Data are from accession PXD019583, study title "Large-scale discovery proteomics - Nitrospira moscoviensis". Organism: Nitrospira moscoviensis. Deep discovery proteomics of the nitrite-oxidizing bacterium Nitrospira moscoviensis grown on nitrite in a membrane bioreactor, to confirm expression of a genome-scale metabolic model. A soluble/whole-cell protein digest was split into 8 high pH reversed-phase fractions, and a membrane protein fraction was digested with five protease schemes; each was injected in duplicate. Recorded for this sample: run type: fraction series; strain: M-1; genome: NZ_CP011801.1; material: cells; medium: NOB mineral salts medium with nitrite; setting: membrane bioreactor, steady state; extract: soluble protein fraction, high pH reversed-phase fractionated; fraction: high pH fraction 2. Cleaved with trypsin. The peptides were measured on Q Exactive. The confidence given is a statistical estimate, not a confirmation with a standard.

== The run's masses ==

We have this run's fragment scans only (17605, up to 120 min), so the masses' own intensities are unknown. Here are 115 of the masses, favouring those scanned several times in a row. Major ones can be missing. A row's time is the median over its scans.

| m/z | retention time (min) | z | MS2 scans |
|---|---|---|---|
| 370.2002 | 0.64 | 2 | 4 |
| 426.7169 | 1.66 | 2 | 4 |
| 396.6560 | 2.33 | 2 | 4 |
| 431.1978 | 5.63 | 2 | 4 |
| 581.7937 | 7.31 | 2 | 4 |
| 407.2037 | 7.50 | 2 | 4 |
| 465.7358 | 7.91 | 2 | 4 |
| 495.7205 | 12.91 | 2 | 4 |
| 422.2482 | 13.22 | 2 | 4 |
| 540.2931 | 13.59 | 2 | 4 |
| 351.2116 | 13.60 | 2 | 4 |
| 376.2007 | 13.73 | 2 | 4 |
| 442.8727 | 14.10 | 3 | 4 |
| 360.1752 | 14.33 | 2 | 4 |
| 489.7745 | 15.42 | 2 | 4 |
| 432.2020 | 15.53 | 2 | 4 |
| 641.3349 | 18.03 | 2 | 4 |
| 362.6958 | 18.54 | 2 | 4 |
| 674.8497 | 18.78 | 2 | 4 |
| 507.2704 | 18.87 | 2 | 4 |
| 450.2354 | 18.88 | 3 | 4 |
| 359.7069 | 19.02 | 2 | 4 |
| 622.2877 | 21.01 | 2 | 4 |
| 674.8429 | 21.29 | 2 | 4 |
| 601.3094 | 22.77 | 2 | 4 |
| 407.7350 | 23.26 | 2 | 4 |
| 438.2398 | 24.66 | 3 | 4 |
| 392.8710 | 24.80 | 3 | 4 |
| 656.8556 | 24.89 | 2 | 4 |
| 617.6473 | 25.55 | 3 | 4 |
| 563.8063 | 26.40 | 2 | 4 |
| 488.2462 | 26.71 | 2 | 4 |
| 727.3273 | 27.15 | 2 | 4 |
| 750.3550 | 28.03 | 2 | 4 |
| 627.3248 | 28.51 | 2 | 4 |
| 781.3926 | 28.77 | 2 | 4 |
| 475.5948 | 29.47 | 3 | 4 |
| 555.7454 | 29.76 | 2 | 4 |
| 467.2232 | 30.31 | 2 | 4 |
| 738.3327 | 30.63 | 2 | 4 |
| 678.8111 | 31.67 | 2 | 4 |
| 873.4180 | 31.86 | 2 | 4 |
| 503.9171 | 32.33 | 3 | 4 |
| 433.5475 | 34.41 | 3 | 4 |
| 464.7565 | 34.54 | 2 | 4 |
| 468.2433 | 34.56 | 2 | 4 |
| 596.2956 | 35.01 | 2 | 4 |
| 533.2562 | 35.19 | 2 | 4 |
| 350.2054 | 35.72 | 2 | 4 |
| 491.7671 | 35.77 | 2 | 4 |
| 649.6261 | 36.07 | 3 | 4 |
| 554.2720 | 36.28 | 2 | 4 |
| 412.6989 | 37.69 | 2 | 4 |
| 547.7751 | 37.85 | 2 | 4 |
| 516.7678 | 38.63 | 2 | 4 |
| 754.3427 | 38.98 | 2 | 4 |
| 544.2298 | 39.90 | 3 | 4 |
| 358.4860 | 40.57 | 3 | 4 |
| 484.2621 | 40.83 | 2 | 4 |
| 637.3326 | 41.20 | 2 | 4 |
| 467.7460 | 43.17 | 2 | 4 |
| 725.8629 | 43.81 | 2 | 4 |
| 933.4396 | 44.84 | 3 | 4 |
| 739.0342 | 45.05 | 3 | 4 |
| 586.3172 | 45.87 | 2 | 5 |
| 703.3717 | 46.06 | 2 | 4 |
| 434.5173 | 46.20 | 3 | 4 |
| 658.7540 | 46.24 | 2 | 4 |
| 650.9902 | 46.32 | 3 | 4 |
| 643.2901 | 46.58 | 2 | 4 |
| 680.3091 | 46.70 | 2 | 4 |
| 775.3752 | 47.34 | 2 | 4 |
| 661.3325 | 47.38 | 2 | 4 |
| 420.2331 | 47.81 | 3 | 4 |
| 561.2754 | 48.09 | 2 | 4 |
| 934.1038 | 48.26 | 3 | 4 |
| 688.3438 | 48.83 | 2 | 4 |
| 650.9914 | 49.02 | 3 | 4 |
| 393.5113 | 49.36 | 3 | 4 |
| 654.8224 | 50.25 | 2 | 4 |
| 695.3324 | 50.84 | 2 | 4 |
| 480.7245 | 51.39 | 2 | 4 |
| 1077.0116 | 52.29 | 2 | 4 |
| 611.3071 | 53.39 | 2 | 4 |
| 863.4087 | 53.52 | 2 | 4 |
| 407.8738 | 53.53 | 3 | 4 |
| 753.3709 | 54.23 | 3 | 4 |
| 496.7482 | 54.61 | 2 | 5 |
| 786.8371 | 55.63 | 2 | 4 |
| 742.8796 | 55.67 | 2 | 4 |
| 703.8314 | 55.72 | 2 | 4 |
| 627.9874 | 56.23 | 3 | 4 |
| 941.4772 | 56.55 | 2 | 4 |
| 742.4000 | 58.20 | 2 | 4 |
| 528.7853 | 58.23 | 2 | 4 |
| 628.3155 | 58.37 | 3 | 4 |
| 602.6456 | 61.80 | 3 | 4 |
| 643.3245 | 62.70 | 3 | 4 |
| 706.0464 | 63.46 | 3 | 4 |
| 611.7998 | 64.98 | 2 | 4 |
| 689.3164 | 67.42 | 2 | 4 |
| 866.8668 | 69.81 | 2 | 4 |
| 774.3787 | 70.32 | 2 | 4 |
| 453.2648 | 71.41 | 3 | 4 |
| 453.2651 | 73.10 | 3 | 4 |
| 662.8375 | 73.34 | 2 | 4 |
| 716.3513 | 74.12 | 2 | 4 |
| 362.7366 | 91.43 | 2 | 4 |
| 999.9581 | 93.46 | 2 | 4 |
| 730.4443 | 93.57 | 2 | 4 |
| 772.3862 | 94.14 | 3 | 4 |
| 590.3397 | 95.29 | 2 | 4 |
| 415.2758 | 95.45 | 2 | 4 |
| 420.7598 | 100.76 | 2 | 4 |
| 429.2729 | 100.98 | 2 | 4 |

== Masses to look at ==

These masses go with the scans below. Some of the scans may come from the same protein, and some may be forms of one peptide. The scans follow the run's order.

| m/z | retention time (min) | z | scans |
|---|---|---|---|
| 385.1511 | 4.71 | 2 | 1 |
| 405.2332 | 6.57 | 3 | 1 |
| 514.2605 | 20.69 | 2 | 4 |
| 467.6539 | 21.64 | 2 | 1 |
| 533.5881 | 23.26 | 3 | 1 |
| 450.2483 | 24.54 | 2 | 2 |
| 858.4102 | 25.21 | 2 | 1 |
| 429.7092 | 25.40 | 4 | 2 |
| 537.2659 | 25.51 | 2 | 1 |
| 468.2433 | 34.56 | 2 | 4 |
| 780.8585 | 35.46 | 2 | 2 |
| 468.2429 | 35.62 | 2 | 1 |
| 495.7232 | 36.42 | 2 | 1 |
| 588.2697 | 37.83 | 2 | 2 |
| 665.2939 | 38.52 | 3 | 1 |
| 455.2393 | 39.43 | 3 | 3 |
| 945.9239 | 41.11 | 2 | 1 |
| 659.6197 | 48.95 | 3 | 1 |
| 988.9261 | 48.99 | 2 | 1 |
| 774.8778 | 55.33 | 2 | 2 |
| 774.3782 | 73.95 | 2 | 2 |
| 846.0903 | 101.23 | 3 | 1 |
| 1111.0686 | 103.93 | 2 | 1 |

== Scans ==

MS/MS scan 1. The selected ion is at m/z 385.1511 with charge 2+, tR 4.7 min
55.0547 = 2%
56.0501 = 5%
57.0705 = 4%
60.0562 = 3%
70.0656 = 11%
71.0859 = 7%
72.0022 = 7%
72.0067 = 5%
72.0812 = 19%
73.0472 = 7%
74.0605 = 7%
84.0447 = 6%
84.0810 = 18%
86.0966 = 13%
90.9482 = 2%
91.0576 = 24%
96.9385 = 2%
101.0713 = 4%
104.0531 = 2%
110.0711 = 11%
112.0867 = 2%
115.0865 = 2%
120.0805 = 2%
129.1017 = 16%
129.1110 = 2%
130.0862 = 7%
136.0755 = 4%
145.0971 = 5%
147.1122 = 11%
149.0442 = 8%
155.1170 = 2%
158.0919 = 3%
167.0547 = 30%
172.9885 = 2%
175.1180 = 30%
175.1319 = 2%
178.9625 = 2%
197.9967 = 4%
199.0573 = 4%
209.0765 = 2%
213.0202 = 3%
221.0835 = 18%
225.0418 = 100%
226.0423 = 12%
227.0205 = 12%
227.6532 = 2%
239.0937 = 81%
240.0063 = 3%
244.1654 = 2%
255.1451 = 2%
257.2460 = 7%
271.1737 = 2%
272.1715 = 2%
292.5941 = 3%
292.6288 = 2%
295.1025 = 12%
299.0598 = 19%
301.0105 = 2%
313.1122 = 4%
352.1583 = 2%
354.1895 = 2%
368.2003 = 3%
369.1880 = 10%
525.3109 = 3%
Top candidate: not identified

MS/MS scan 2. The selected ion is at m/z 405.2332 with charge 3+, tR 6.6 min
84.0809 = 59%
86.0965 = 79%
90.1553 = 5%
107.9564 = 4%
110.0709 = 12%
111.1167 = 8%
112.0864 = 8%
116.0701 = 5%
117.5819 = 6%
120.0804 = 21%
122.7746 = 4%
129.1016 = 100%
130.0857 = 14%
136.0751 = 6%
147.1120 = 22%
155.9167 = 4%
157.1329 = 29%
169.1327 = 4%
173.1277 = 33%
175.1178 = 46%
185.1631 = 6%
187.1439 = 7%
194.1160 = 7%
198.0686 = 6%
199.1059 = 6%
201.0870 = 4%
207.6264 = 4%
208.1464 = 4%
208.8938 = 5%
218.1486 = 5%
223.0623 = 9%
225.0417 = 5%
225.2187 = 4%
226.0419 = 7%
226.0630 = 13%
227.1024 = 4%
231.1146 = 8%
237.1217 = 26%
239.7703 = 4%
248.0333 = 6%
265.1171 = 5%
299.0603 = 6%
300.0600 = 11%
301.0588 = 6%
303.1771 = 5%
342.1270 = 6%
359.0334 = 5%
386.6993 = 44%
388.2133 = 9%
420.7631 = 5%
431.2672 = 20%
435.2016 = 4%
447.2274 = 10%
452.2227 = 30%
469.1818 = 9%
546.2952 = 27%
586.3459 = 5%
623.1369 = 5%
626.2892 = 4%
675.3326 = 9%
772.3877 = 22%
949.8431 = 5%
Top candidate: IKSLPEDQRK [99%]
From: Isocitrate dehydrogenase [NADP] (idh, A0A0K2G8E9)
Fragment annotation: 84.0809 -> immonium K-NH3, 86.0965 -> immonium L/I, 112.0864 -> immonium R-NH3, 129.1016 -> y1-H2O+, 130.0857 -> y1-NH3+, 147.1120 -> y1+, 207.6264 -> y3-NH3++, 342.1270 -> PED internal, 386.6993 -> y6++, 431.2672 -> y3+, 447.2274 -> b8-H2O++, 546.2952 -> y4+, 675.3326 -> y5+, 772.3877 -> y6+

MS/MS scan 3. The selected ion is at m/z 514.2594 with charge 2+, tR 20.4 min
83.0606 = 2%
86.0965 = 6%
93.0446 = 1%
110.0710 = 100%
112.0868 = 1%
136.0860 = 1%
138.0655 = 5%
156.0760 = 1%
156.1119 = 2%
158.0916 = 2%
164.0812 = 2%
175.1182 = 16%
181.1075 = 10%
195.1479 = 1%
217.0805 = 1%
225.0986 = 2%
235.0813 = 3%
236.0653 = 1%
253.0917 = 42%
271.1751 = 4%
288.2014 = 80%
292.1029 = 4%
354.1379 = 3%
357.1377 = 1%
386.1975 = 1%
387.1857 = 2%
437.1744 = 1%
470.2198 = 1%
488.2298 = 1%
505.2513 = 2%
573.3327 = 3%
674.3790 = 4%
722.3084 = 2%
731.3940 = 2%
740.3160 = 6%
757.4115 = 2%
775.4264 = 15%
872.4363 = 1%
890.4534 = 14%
Top candidate: HDTTGLDIR [99%]
From: Isocitrate dehydrogenase [NADP] (idh, A0A0K2G8E9)
Fragment annotation: 86.0965 -> immonium L/I, 110.0710 -> immonium H, 112.0868 -> immonium R-NH3, 158.0916 -> y1-NH3+, 175.1182 -> y1+, 217.0805 -> DT internal, 225.0986 -> a2+, 235.0813 -> b2-H2O+, 253.0917 -> b2+, 271.1751 -> y2-NH3+, 288.2014 -> y2+, 354.1379 -> b3+, 386.1975 -> y3-NH3+, 387.1857 -> TGLD internal, 437.1744 -> b4-H2O+, 505.2513 -> p-H2O++, 573.3327 -> y5+, 674.3790 -> y6+, 722.3084 -> b7-H2O+, 740.3160 -> b7+, 757.4115 -> y7-H2O+, 775.4264 -> y7+, 872.4363 -> y8-H2O+, 890.4534 -> y8+

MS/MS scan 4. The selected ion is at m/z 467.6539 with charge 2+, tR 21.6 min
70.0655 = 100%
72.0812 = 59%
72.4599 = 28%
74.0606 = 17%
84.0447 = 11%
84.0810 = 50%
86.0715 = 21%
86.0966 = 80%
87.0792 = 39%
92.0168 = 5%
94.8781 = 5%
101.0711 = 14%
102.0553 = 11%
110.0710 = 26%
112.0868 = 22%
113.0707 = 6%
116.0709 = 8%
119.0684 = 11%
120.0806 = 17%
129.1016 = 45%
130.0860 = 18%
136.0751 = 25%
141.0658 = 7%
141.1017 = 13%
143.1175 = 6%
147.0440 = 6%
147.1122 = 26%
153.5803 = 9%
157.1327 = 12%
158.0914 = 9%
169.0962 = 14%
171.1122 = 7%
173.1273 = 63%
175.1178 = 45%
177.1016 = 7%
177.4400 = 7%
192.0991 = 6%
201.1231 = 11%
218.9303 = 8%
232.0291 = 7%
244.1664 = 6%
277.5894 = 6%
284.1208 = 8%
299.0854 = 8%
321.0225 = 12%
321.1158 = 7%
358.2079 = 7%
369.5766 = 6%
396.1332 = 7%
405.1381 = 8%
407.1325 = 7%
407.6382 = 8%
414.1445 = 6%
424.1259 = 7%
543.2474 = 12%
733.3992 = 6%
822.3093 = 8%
Top candidate: unassigned

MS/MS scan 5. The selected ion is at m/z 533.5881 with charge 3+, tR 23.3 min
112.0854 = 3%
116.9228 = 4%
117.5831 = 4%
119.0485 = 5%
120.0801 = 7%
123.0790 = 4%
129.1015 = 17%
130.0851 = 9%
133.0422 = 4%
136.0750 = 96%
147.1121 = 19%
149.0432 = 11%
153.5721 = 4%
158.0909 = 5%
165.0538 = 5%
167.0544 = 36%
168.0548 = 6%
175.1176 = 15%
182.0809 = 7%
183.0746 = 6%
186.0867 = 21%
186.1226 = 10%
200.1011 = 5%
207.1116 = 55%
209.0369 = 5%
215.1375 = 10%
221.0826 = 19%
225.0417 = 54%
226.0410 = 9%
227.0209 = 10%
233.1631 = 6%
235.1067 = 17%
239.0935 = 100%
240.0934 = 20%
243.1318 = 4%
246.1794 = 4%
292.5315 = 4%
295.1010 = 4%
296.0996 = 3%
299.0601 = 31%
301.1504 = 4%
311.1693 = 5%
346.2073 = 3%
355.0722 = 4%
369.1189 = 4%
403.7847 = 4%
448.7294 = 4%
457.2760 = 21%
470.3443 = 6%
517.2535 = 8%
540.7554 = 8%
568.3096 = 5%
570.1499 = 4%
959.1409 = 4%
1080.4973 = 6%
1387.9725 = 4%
Top candidate: AYANVDNQHEPNVK [90%]
From: RNA polymerase sigma factor (NITMOv2_3035, A0A0K2GER1)
Fragment annotation: 129.1015 -> y1-H2O+, 130.0851 -> y1-NH3+, 136.0750 -> immonium Y, 147.1121 -> y1+, 207.1116 -> a2+, 235.1067 -> b2+, 246.1794 -> y2+, 311.1693 -> PNV internal, 457.2760 -> y4+, 540.7554 -> y9++, 568.3096 -> y5-H2O+, 1080.4973 -> y9+

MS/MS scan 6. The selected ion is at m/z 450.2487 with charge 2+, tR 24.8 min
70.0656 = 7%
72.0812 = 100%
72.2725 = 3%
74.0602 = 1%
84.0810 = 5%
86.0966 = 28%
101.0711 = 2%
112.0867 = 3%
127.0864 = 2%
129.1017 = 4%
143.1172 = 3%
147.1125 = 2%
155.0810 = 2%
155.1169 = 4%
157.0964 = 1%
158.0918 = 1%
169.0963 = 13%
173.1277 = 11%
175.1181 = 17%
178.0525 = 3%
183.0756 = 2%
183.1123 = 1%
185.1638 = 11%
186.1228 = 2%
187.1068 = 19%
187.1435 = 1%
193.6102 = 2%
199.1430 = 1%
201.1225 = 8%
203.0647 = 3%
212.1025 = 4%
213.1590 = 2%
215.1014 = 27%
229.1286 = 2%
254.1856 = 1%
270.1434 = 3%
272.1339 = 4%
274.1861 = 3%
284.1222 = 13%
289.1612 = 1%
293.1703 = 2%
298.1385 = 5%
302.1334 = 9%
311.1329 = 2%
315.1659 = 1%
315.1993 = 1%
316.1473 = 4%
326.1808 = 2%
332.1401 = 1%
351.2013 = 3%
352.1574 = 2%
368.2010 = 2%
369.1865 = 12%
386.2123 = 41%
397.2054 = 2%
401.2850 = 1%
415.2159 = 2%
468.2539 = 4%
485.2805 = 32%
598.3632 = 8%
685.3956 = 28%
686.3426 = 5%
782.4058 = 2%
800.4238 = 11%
Top candidate: VDSIVPNR [99%]
From: Chromosomal partitioning protein ParB (parB, A0A0K2G720)
Fragment annotation: 70.0656 -> immonium P, 72.0812 -> immonium V, 86.0966 -> immonium L/I, 112.0867 -> immonium R-NH3, 158.0918 -> y1-NH3+, 173.1277 -> SI-CO internal, 175.1181 -> y1+, 183.1123 -> SI-H2O internal, 185.1638 -> IV-CO internal, 187.1068 -> a2+, 201.1225 -> SI internal, 203.0647 -> DS internal, 212.1025 -> PN internal, 213.1590 -> IV internal, 215.1014 -> b2+, 272.1339 -> y2-NH3+, 284.1222 -> b3-H2O+, 289.1612 -> y2+, 298.1385 -> DSI-H2O internal, 302.1334 -> b3+, 316.1473 -> DSI internal, 368.2010 -> y3-H2O+, 369.1865 -> y3-NH3+, 386.2123 -> y3+, 397.2054 -> b4-H2O+, 415.2159 -> b4+, 468.2539 -> y4-NH3+, 485.2805 -> y4+, 598.3632 -> y5+, 685.3956 -> y6+, 782.4058 -> y7-H2O+, 800.4238 -> y7+

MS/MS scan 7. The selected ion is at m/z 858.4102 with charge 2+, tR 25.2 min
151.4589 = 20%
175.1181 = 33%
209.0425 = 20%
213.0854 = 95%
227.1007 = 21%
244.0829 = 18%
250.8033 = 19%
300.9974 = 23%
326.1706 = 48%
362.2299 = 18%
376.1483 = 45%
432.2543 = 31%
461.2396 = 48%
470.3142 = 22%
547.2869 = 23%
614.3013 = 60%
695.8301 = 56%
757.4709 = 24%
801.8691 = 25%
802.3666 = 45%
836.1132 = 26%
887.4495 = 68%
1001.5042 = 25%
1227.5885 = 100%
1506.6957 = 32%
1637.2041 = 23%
Top candidate: LPDYPENPKDDKER [99%]
From: Isocitrate dehydrogenase [NADP] (idh, A0A0K2G8E9)
Fragment annotation: 175.1181 -> y1+, 213.0854 -> PD internal, 227.1007 -> PE internal, 326.1706 -> b3+, 376.1483 -> PDY internal, 432.2543 -> y3+, 547.2869 -> y4+, 614.3013 -> y10++, 695.8301 -> y11++, 801.8691 -> y13++, 802.3666 -> y13++ 13C, 887.4495 -> y7+, 1001.5042 -> y8+, 1227.5885 -> y10+

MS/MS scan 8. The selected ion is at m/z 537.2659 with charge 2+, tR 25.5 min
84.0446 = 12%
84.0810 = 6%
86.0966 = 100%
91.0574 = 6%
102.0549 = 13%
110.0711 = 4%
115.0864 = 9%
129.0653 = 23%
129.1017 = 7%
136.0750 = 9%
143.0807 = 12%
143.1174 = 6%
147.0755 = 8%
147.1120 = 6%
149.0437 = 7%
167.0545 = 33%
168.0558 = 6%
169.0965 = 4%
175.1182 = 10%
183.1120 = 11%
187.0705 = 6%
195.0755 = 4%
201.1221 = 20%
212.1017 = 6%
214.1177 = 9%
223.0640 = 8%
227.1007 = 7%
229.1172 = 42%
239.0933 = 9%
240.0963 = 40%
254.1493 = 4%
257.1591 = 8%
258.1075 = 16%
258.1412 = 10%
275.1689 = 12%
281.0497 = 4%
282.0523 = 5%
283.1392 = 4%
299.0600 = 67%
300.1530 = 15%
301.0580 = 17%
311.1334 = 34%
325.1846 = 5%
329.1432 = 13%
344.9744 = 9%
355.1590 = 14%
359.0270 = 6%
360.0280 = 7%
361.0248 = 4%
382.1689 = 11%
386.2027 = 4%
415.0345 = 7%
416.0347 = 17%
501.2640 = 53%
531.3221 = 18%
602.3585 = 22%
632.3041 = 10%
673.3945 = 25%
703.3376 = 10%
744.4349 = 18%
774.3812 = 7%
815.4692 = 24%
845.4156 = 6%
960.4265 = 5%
Top candidate: IDAAAMPEQK [99%]
From: Phosphoglucomutase (pgm, A0A0K2GD12)
Fragment annotation: 84.0446 -> immonium E-H2O, 84.0810 -> immonium K-NH3, 86.0966 -> immonium L/I, 102.0549 -> immonium E, 129.1017 -> y1-H2O+, 147.1120 -> y1+, 201.1221 -> a2+, 214.1177 -> AAA internal, 229.1172 -> b2+, 257.1591 -> y2-H2O+, 258.1075 -> DAA internal, 258.1412 -> y2-NH3+, 275.1689 -> y2+, 300.1530 -> b3+, 329.1432 -> DAAA internal, 355.1590 -> PEQ internal, 386.2027 -> y3-H2O+, 501.2640 -> y4+, 632.3041 -> y5+, 703.3376 -> y6+, 774.3812 -> y7+, 845.4156 -> y8+, 960.4265 -> y9+

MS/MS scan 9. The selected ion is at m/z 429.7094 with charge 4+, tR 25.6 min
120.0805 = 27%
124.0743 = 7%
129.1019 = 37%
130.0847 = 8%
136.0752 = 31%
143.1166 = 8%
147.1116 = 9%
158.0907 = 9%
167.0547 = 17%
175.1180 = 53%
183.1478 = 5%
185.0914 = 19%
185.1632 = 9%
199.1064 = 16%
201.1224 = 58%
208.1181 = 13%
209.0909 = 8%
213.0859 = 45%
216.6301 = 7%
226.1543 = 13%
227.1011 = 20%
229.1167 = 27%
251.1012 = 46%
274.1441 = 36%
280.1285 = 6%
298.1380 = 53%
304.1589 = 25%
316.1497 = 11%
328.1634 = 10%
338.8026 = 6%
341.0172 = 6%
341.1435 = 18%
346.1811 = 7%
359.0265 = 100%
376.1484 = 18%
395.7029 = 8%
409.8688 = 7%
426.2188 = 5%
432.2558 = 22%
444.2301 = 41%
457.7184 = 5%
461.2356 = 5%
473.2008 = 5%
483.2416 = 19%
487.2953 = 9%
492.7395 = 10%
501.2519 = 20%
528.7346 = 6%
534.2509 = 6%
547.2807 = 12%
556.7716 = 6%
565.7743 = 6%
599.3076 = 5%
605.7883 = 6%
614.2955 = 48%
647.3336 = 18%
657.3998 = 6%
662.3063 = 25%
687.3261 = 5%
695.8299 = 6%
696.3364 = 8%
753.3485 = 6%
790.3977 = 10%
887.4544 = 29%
Same neutral mass as scan 7, at another charge and at about the same time. Shared peaks include that scan's y1+, y3+, y4+, y7+, y10++ and y11++.
Top candidate: LPDYPENPKDDKER [99%]
From: Isocitrate dehydrogenase [NADP] (idh, A0A0K2G8E9)
Fragment annotation: 136.0752 -> immonium Y, 158.0907 -> y1-NH3+, 175.1180 -> y1+, 183.1478 -> a2+, 208.1181 -> y3-NH3++, 216.6301 -> y3++, 274.1441 -> y4++, 304.1589 -> y2+, 341.1435 -> PEN internal, 376.1484 -> PDY internal, 395.7029 -> y6++, 409.8688 -> y10+++, 432.2558 -> y3+, 444.2301 -> y7++, 473.2008 -> PDYP internal, 492.7395 -> y8-NH3++, 501.2519 -> y8++, 547.2807 -> y4+, 556.7716 -> y9-H2O++, 565.7743 -> y9++, 605.7883 -> y10-NH3++, 614.2955 -> y10++, 662.3063 -> y5+, 695.8299 -> y11++, 696.3364 -> y11++ 13C, 753.3485 -> y12++, 790.3977 -> y6+, 887.4544 -> y7+

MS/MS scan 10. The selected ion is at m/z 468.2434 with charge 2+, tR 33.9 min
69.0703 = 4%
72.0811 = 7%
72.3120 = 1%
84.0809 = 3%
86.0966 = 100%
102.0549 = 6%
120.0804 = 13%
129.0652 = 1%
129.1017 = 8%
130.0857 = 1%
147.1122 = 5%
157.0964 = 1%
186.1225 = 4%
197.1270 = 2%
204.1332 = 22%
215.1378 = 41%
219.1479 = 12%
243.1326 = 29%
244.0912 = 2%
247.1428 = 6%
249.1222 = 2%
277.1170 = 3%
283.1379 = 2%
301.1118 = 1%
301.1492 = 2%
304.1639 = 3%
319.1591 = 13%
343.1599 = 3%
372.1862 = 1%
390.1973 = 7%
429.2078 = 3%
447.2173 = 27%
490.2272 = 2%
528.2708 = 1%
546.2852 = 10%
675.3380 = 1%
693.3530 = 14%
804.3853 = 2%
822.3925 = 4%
Top candidate: IEFVGADGK [99%]
From: Isocitrate dehydrogenase [NADP] (idh, A0A0K2G8E9)
Fragment annotation: 72.0811 -> immonium V, 84.0809 -> immonium K-NH3, 86.0966 -> immonium L/I, 102.0549 -> immonium E, 120.0804 -> immonium F, 129.0652 -> GA internal, 129.1017 -> y1-H2O+, 130.0857 -> y1-NH3+, 147.1122 -> y1+, 157.0964 -> VG internal, 186.1225 -> y2-H2O+, 204.1332 -> y2+, 215.1378 -> a2+, 219.1479 -> FV-CO internal, 243.1326 -> b2+, 244.0912 -> GAD internal, 247.1428 -> FV internal, 249.1222 -> EF-CO internal, 277.1170 -> EF internal, 301.1118 -> GADG internal, 301.1492 -> y3-H2O+, 304.1639 -> FVG internal, 319.1591 -> y3+, 343.1599 -> VGAD internal, 372.1862 -> b3-H2O+, 390.1973 -> b3+, 429.2078 -> y5-H2O+, 447.2173 -> y5+, 528.2708 -> y6-H2O+, 546.2852 -> b5+, 675.3380 -> y7-H2O+, 693.3530 -> y7+, 804.3853 -> y8-H2O+, 822.3925 -> y8+

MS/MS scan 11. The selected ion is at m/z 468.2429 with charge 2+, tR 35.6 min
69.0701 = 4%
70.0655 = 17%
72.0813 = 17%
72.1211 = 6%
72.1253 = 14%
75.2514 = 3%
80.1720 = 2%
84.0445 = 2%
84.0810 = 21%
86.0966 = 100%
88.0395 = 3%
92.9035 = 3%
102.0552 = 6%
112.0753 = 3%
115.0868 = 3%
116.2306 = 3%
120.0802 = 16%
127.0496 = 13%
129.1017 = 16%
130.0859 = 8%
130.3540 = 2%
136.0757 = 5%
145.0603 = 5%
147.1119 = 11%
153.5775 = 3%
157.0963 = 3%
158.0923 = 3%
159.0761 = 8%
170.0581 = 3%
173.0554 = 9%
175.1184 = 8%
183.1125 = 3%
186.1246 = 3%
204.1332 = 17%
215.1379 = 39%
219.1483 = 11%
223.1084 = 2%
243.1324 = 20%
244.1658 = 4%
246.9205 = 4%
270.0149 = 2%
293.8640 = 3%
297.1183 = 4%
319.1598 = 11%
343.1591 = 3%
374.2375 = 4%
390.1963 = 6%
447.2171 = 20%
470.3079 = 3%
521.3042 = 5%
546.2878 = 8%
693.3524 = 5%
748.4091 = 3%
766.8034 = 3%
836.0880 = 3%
The same precursor as scan 10, but 2 min later. Recurring here: that scan's b2+, b3+, b5+, y1+, y2+, y3+, y5+ and y7+.
Top candidate: IEFVGADGK [99%]
From: Isocitrate dehydrogenase [NADP] (idh, A0A0K2G8E9)
Fragment annotation: 72.0813 -> immonium V, 84.0445 -> immonium E-H2O, 84.0810 -> immonium K-NH3, 86.0966 -> immonium L/I, 88.0395 -> immonium D, 102.0552 -> immonium E, 120.0802 -> immonium F, 129.1017 -> y1-H2O+, 130.0859 -> y1-NH3+, 145.0603 -> DG-CO internal, 147.1119 -> y1+, 157.0963 -> VG internal, 173.0554 -> DG internal, 186.1246 -> y2-H2O+, 204.1332 -> y2+, 215.1379 -> a2+, 243.1324 -> b2+, 319.1598 -> y3+, 343.1591 -> VGAD internal, 390.1963 -> b3+, 447.2171 -> y5+, 546.2878 -> b5+, 693.3524 -> y7+

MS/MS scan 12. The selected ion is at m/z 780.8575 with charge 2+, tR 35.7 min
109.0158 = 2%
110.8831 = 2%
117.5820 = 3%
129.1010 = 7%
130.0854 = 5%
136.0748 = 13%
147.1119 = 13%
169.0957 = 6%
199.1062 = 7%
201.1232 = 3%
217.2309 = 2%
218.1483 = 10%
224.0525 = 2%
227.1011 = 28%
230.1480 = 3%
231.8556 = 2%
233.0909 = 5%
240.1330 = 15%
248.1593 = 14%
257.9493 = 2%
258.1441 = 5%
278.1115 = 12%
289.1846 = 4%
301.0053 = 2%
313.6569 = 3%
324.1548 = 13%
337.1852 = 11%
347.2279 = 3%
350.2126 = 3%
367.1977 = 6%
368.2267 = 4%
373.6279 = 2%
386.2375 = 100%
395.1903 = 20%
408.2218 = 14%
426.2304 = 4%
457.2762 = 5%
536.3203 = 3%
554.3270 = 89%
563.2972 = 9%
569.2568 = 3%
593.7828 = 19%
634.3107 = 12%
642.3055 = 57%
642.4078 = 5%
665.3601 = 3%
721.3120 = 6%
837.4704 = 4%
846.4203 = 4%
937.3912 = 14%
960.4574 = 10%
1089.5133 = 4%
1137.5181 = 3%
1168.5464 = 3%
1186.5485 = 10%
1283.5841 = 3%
Top candidate: YNPPEGGPADTDVTK [99%]
From: Phosphoglucomutase (pgm, A0A0K2GD12)
Fragment annotation: 129.1010 -> y1-H2O+, 130.0854 -> y1-NH3+, 136.0748 -> immonium Y, 147.1119 -> y1+, 230.1480 -> y2-H2O+, 248.1593 -> y2+, 278.1115 -> b2+, 324.1548 -> PPE internal, 347.2279 -> y3+, 563.2972 -> y5+, 593.7828 -> y12++, 642.3055 -> y13++, 846.4203 -> y8+, 960.4574 -> y10+, 1089.5133 -> y11+, 1168.5464 -> y12-H2O+, 1186.5485 -> y12+, 1283.5841 -> y13+

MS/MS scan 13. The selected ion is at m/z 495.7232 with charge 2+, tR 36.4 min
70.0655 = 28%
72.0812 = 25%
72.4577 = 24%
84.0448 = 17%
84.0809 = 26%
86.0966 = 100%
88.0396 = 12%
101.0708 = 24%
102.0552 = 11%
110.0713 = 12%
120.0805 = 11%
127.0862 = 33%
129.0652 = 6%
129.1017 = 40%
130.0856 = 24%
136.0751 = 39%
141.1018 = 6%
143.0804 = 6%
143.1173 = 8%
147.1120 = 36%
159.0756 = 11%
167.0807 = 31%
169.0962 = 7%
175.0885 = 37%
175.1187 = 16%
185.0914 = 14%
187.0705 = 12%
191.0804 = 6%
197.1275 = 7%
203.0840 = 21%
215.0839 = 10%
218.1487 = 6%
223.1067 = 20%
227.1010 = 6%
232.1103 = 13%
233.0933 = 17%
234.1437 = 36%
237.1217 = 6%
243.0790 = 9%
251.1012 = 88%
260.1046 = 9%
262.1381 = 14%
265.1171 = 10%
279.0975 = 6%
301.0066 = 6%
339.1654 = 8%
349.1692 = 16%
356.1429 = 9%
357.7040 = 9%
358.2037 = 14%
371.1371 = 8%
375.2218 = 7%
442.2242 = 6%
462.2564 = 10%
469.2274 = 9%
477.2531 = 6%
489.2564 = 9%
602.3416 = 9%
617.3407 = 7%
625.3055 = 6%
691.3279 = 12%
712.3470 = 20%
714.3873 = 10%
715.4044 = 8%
Top candidate: DYSYLDSK [99%]
From: D-lactate dehydrogenase (cytochrome) (NITMOv2_1866, A0A0K2GBE0)
Fragment annotation: 84.0809 -> immonium K-NH3, 86.0966 -> immonium L/I, 88.0396 -> a1+, 129.1017 -> y1-H2O+, 130.0856 -> y1-NH3+, 136.0751 -> immonium Y, 147.1120 -> y1+, 234.1437 -> y2+, 251.1012 -> a2+, 279.0975 -> b2+, 349.1692 -> y3+, 462.2564 -> y4+, 712.3470 -> y6+

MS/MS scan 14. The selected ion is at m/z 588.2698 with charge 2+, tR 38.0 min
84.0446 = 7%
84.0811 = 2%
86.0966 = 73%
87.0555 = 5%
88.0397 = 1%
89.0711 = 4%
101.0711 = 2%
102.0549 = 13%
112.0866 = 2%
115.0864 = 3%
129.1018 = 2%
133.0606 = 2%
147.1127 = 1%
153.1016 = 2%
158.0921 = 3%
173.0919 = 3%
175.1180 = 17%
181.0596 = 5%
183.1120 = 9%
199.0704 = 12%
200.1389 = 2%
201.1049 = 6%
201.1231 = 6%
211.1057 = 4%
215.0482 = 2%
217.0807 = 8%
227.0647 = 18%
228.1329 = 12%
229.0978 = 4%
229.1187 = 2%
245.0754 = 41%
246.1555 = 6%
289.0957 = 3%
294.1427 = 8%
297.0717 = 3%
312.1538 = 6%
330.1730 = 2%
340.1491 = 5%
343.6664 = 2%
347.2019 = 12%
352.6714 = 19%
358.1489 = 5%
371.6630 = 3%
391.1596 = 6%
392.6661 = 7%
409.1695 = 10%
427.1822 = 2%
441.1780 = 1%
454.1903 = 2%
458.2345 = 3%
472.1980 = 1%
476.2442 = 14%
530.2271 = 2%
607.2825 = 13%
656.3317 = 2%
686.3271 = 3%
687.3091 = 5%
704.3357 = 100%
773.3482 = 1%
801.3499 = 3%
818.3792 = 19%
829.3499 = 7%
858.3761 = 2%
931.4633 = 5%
Top candidate: EDLNPMETAR [99%]
From: Chromosomal partitioning protein ParB (parB, A0A0K2G720)
Fragment annotation: 84.0446 -> immonium E-H2O, 86.0966 -> immonium L/I, 87.0555 -> immonium N, 88.0397 -> immonium D, 102.0549 -> a1+, 112.0866 -> immonium R-NH3, 158.0921 -> y1-NH3+, 173.0919 -> TA internal, 175.1180 -> y1+, 200.1389 -> LN-CO internal, 201.1049 -> PM-CO internal, 201.1231 -> DL-CO internal, 217.0807 -> a2+, 227.0647 -> b2-H2O+, 228.1329 -> LN internal, 229.0978 -> PM internal, 229.1187 -> DL internal, 245.0754 -> b2+, 246.1555 -> y2+, 330.1730 -> y3-NH3+, 340.1491 -> b3-H2O+, 343.6664 -> y6-H2O++, 347.2019 -> y3+, 352.6714 -> y6++, 454.1903 -> b4-H2O+, 458.2345 -> y4-H2O+, 472.1980 -> b4+, 476.2442 -> y4+, 530.2271 -> PMETA internal, 607.2825 -> y5+, 686.3271 -> y6-H2O+, 687.3091 -> y6-NH3+, 704.3357 -> y6+, 801.3499 -> y7-NH3+, 818.3792 -> y7+, 931.4633 -> y8+

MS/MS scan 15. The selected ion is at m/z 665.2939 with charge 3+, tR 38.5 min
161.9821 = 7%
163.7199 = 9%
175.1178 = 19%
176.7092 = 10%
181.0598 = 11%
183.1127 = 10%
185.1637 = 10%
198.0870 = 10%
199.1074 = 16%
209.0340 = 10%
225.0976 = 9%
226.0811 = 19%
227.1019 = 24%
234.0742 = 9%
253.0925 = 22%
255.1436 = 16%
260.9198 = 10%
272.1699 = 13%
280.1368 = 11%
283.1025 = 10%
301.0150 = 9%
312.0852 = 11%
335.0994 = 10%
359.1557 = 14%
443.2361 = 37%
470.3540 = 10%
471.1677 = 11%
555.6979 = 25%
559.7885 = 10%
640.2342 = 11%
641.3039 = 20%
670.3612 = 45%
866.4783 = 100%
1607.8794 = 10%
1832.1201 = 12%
Top candidate: QNGDQDSMHDPVNIGNPR [90%]
From: UDP-glucuronate decarboxylase (Uxs, A0A0K2GFL2)
Fragment annotation: 175.1178 -> y1+, 225.0976 -> b2-H2O+, 226.0811 -> b2-NH3+, 253.0925 -> HD internal, 255.1436 -> y2-NH3+, 272.1699 -> y2+, 283.1025 -> b3-NH3+, 443.2361 -> y4+, 555.6979 -> b10-H2O++, 559.7885 -> y10++, 640.2342 -> b6-H2O+, 670.3612 -> y6+, 866.4783 -> y8+

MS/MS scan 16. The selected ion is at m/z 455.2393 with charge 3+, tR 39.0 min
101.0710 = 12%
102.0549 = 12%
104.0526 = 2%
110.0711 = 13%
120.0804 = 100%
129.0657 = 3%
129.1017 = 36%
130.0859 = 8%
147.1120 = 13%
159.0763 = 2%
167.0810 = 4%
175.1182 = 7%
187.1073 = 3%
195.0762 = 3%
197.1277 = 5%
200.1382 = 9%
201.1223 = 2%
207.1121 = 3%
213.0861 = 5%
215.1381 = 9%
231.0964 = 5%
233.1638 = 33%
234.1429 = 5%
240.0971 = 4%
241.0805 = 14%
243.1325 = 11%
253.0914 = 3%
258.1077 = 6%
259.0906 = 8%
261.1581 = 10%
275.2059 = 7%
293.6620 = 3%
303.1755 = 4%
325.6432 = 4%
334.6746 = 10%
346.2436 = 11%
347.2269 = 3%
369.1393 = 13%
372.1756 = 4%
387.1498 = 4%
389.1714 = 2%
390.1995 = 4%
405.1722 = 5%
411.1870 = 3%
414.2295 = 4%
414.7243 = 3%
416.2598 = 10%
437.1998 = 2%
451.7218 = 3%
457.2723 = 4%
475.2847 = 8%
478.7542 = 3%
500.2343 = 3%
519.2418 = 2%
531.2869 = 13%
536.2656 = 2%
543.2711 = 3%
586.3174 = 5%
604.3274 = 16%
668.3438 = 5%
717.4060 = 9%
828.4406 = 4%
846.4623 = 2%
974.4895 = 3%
Top candidate: FLEEQIEEAKK [99%]
From: Isocitrate dehydrogenase [NADP] (idh, A0A0K2G8E9)
Fragment annotation: 101.0710 -> immonium Q, 102.0549 -> immonium E, 120.0804 -> immonium F, 129.1017 -> y1-H2O+, 130.0859 -> y1-NH3+, 147.1120 -> y1+, 200.1382 -> AK internal, 215.1381 -> LE-CO internal, 231.0964 -> EE-CO internal, 233.1638 -> a2+, 240.0971 -> EQ-H2O internal, 241.0805 -> EE-H2O internal, 243.1325 -> LE internal, 258.1077 -> EQ internal, 259.0906 -> EE internal, 261.1581 -> b2+, 275.2059 -> y2+, 293.6620 -> y5-H2O++, 346.2436 -> y3+, 369.1393 -> EEQ-H2O internal, 372.1756 -> LEE internal, 387.1498 -> EEQ internal, 390.1995 -> b3+, 414.2295 -> y7-H2O++, 414.7243 -> y7-NH3++, 457.2723 -> y4-H2O+, 475.2847 -> y4+, 478.7542 -> y8-H2O++, 500.2343 -> LEEQ internal, 519.2418 -> b4+, 543.2711 -> y9-H2O++, 586.3174 -> y5-H2O+, 604.3274 -> y5+, 717.4060 -> y6+, 828.4406 -> y7-NH3+

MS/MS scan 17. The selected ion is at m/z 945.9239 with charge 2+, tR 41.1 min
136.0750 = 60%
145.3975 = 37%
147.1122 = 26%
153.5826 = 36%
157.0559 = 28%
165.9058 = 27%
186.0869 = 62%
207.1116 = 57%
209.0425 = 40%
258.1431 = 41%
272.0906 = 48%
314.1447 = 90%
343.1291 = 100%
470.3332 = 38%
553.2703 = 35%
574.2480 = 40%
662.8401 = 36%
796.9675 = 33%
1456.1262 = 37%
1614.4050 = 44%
Top candidate: unidentified

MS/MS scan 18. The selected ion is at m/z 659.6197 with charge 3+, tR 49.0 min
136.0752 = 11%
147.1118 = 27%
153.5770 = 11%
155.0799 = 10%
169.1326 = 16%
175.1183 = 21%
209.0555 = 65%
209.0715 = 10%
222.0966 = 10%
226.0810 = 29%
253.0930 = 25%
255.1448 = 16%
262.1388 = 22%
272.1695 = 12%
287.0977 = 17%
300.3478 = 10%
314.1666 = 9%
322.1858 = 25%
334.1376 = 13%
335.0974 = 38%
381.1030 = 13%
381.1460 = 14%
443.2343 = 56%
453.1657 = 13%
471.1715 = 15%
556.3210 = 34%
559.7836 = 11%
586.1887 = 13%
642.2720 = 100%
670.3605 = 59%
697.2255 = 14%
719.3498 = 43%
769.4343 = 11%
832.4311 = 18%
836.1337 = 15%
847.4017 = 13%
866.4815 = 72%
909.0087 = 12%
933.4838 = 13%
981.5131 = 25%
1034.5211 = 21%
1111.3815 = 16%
Relative to scan 15, the neutral mass is about 17.02 Da lighter. Recurring here: that scan's y1+, y2+, y4+, y6+, y8+ and y10++.
Top candidate: (pyro)-QNGDQDSMHDPVNIGNPR [99%]
From: UDP-glucuronate decarboxylase (Uxs, A0A0K2GFL2)
Fragment annotation: 175.1183 -> y1+, 209.0555 -> b2-NH3+, 226.0810 -> b2+, 253.0930 -> HD internal, 255.1448 -> y2-NH3+, 272.1695 -> y2+, 287.0977 -> NGD internal, 381.1030 -> b4-NH3+, 443.2343 -> y4+, 556.3210 -> y5+, 559.7836 -> y10++, 670.3605 -> y6+, 769.4343 -> y7+, 866.4815 -> y8+, 981.5131 -> y9+, 1111.3815 -> b10+

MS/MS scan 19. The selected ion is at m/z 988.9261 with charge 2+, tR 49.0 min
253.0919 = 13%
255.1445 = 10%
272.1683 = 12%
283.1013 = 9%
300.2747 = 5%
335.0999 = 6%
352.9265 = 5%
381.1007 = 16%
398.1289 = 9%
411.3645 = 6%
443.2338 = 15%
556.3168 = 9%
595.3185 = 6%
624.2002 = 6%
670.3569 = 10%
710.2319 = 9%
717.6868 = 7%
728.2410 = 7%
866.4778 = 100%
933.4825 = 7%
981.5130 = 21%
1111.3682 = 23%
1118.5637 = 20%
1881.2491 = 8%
The same neutral mass as scan 18, at another charge and at about the same time. The peaks in common include that scan's b10+, y2+, y4+, y5+, y6+, y8+ and y9+.
Top candidate: (pyro)-QNGDQDSMHDPVNIGNPR [99%]
From: UDP-glucuronate decarboxylase (Uxs, A0A0K2GFL2)
Fragment annotation: 253.0919 -> HD internal, 255.1445 -> y2-NH3+, 272.1683 -> y2+, 283.1013 -> b3+, 381.1007 -> b4-NH3+, 398.1289 -> b4+, 443.2338 -> y4+, 556.3168 -> y5+, 595.3185 -> PVNIGN internal, 670.3569 -> y6+, 710.2319 -> b7-H2O+, 728.2410 -> b7+, 866.4778 -> y8+, 981.5130 -> y9+, 1111.3682 -> b10+, 1118.5637 -> y10+

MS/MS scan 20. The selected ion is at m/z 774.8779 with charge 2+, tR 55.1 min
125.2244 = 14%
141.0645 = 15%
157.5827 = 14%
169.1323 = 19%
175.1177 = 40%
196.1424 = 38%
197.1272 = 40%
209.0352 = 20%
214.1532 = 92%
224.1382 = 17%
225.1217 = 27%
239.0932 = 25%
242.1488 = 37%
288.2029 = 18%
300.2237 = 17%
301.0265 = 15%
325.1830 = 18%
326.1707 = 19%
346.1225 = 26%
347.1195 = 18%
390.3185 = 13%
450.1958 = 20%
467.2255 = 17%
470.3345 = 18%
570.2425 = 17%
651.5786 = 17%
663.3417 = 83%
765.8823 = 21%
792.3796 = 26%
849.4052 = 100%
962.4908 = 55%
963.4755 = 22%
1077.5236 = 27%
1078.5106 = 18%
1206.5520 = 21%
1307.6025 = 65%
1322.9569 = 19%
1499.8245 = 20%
Top candidate: QLTEDLGEPVYER [99%]
From: Phosphoglucomutase (pgm, A0A0K2GD12)
Fragment annotation: 169.1323 -> PV-CO internal, 175.1177 -> y1+, 197.1272 -> PV internal, 214.1532 -> a2+, 224.1382 -> b2-H2O+, 225.1217 -> b2-NH3+, 242.1488 -> b2+, 325.1830 -> b3-H2O+, 326.1707 -> b3-NH3+, 346.1225 -> TED internal, 450.1958 -> y3-NH3+, 467.2255 -> y3+, 570.2425 -> b5-NH3+, 663.3417 -> y5+, 792.3796 -> y6+, 849.4052 -> y7+, 962.4908 -> y8+, 1077.5236 -> y9+, 1206.5520 -> y10+, 1307.6025 -> y11+

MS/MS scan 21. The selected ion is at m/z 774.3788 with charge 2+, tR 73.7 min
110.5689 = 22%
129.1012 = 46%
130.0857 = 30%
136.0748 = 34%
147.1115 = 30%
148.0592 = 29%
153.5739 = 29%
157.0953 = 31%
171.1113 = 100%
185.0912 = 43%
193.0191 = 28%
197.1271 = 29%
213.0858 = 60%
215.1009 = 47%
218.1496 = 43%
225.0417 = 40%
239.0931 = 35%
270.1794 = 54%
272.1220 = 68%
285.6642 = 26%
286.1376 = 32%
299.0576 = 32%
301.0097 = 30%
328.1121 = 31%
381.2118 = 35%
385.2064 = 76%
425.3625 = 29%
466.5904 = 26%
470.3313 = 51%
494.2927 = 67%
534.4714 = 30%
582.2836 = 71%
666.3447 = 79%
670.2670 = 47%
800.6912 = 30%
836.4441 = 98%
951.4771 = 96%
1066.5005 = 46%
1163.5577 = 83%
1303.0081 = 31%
Top candidate: LGVDPDN(deam)GIGDLYAK [99%]
From: Isocitrate dehydrogenase [NADP] (idh, A0A0K2G8E9)
Fragment annotation: 129.1012 -> y1-H2O+, 130.0857 -> y1-NH3+, 136.0748 -> immonium Y, 147.1115 -> y1+, 157.0953 -> GV internal, 171.1113 -> b2+, 185.0912 -> DP-CO internal, 213.0858 -> DP internal, 215.1009 -> VD internal, 218.1496 -> y2+, 270.1794 -> b3+, 272.1220 -> GVD internal, 286.1376 -> N(deam)GI internal, 328.1121 -> DPD internal, 381.2118 -> y3+, 385.2064 -> b4+, 494.2927 -> y4+, 582.2836 -> y11++, 666.3447 -> y6+, 836.4441 -> y8+, 951.4771 -> y9+, 1066.5005 -> y10+, 1163.5577 -> y11+

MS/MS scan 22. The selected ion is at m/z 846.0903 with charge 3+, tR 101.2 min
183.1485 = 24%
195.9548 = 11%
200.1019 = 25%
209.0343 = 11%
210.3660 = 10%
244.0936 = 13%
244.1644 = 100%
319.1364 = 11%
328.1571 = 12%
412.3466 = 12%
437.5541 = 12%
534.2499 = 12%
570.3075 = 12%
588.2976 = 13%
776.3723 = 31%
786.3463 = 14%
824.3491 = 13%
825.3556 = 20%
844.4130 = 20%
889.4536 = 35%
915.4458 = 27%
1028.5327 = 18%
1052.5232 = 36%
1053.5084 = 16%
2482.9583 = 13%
Top candidate: GSHFYLALYWAQALAQQTQDPK [90%]
From: Isocitrate dehydrogenase [NADP] (idh, A0A0K2G8E9)
Fragment annotation: 200.1019 -> AQ internal, 244.0936 -> QD internal, 244.1644 -> y2+, 588.2976 -> y5+, 776.3723 -> b7+, 844.4130 -> y7+, 889.4536 -> b8+, 915.4458 -> y8+, 1028.5327 -> y9+, 1052.5232 -> b9+

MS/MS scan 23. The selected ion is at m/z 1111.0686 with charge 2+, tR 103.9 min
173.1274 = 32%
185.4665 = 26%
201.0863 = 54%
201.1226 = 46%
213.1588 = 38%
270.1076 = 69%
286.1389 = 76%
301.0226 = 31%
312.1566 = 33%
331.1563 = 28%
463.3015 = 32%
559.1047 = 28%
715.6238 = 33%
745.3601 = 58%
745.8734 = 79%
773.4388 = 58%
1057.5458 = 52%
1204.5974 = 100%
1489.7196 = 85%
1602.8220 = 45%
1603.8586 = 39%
Top candidate: IVIHYFSSQELDGLAESLLS [90%]
From: Chromosomal partitioning protein ParB (parB, A0A0K2G720)
Fragment annotation: 201.0863 -> AE internal, 201.1226 -> y2-H2O+, 213.1588 -> b2+, 286.1389 -> LDG internal, 463.3015 -> b4+, 745.3601 -> b13++, 773.4388 -> b6+, 1057.5458 -> b9-H2O+, 1204.5974 -> b10+, 1489.7196 -> b13+, 1602.8220 -> b14+

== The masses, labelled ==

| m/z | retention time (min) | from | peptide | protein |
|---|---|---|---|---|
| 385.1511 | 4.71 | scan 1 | no label | - |
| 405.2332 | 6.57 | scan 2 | IKSLPEDQRK | idh |
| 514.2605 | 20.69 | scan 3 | HDTTGLDIR | idh |
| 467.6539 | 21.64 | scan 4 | no label | - |
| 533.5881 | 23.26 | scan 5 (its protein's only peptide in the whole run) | AYANVDNQHEPNVK | RNA polymerase sigma factor (A0A0K2GER1) (rests on one peptide) |
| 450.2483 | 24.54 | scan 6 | VDSIVPNR | parB |
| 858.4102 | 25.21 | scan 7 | LPDYPENPKDDKER | idh |
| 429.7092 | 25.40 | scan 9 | LPDYPENPKDDKER | idh |
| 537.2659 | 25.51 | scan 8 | IDAAAMPEQK | pgm |
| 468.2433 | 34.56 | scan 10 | IEFVGADGK | idh |
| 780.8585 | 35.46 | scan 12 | YNPPEGGPADTDVTK | pgm |
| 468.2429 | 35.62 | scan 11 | IEFVGADGK | idh |
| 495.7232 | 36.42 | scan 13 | DYSYLDSK | D-lactate dehydrogenase (cytochrome) (A0A0K2GBE0) |
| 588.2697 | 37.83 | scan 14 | EDLNPMETAR | parB |
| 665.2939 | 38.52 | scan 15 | QNGDQDSMHDPVNIGNPR | Uxs |
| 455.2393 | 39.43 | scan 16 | FLEEQIEEAKK | idh |
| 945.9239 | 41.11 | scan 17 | no label | - |
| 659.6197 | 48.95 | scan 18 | (pyro)-QNGDQDSMHDPVNIGNPR | Uxs |
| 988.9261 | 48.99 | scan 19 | (pyro)-QNGDQDSMHDPVNIGNPR | Uxs |
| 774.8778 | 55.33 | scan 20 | QLTEDLGEPVYER | pgm |
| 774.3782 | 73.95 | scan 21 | LGVDPDN(deam)GIGDLYAK | idh |
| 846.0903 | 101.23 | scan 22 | GSHFYLALYWAQALAQQTQDPK | idh |
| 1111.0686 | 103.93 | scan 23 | IVIHYFSSQELDGLAESLLS | parB |

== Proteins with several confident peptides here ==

- Scans 2, 3, 7, 9, 10, 11, 16, 21 and 22: 7 peptides of Isocitrate dehydrogenase [NADP] (idh, A0A0K2G8E9). These scans cover residues 108-121, 199-207, 236-246, 290-314, 510-518 and 659-680 of its 743 residues.
- Scans 6, 14 and 23: 3 peptides of Chromosomal partitioning protein ParB (parB, A0A0K2G720). These scans cover residues 33-40, 122-131 and 263-282 of its 282 residues.
- Scans 8, 12 and 20: 3 peptides of Phosphoglucomutase (pgm, A0A0K2GD12). These scans cover residues 157-171 and 436-458 of its 547 residues.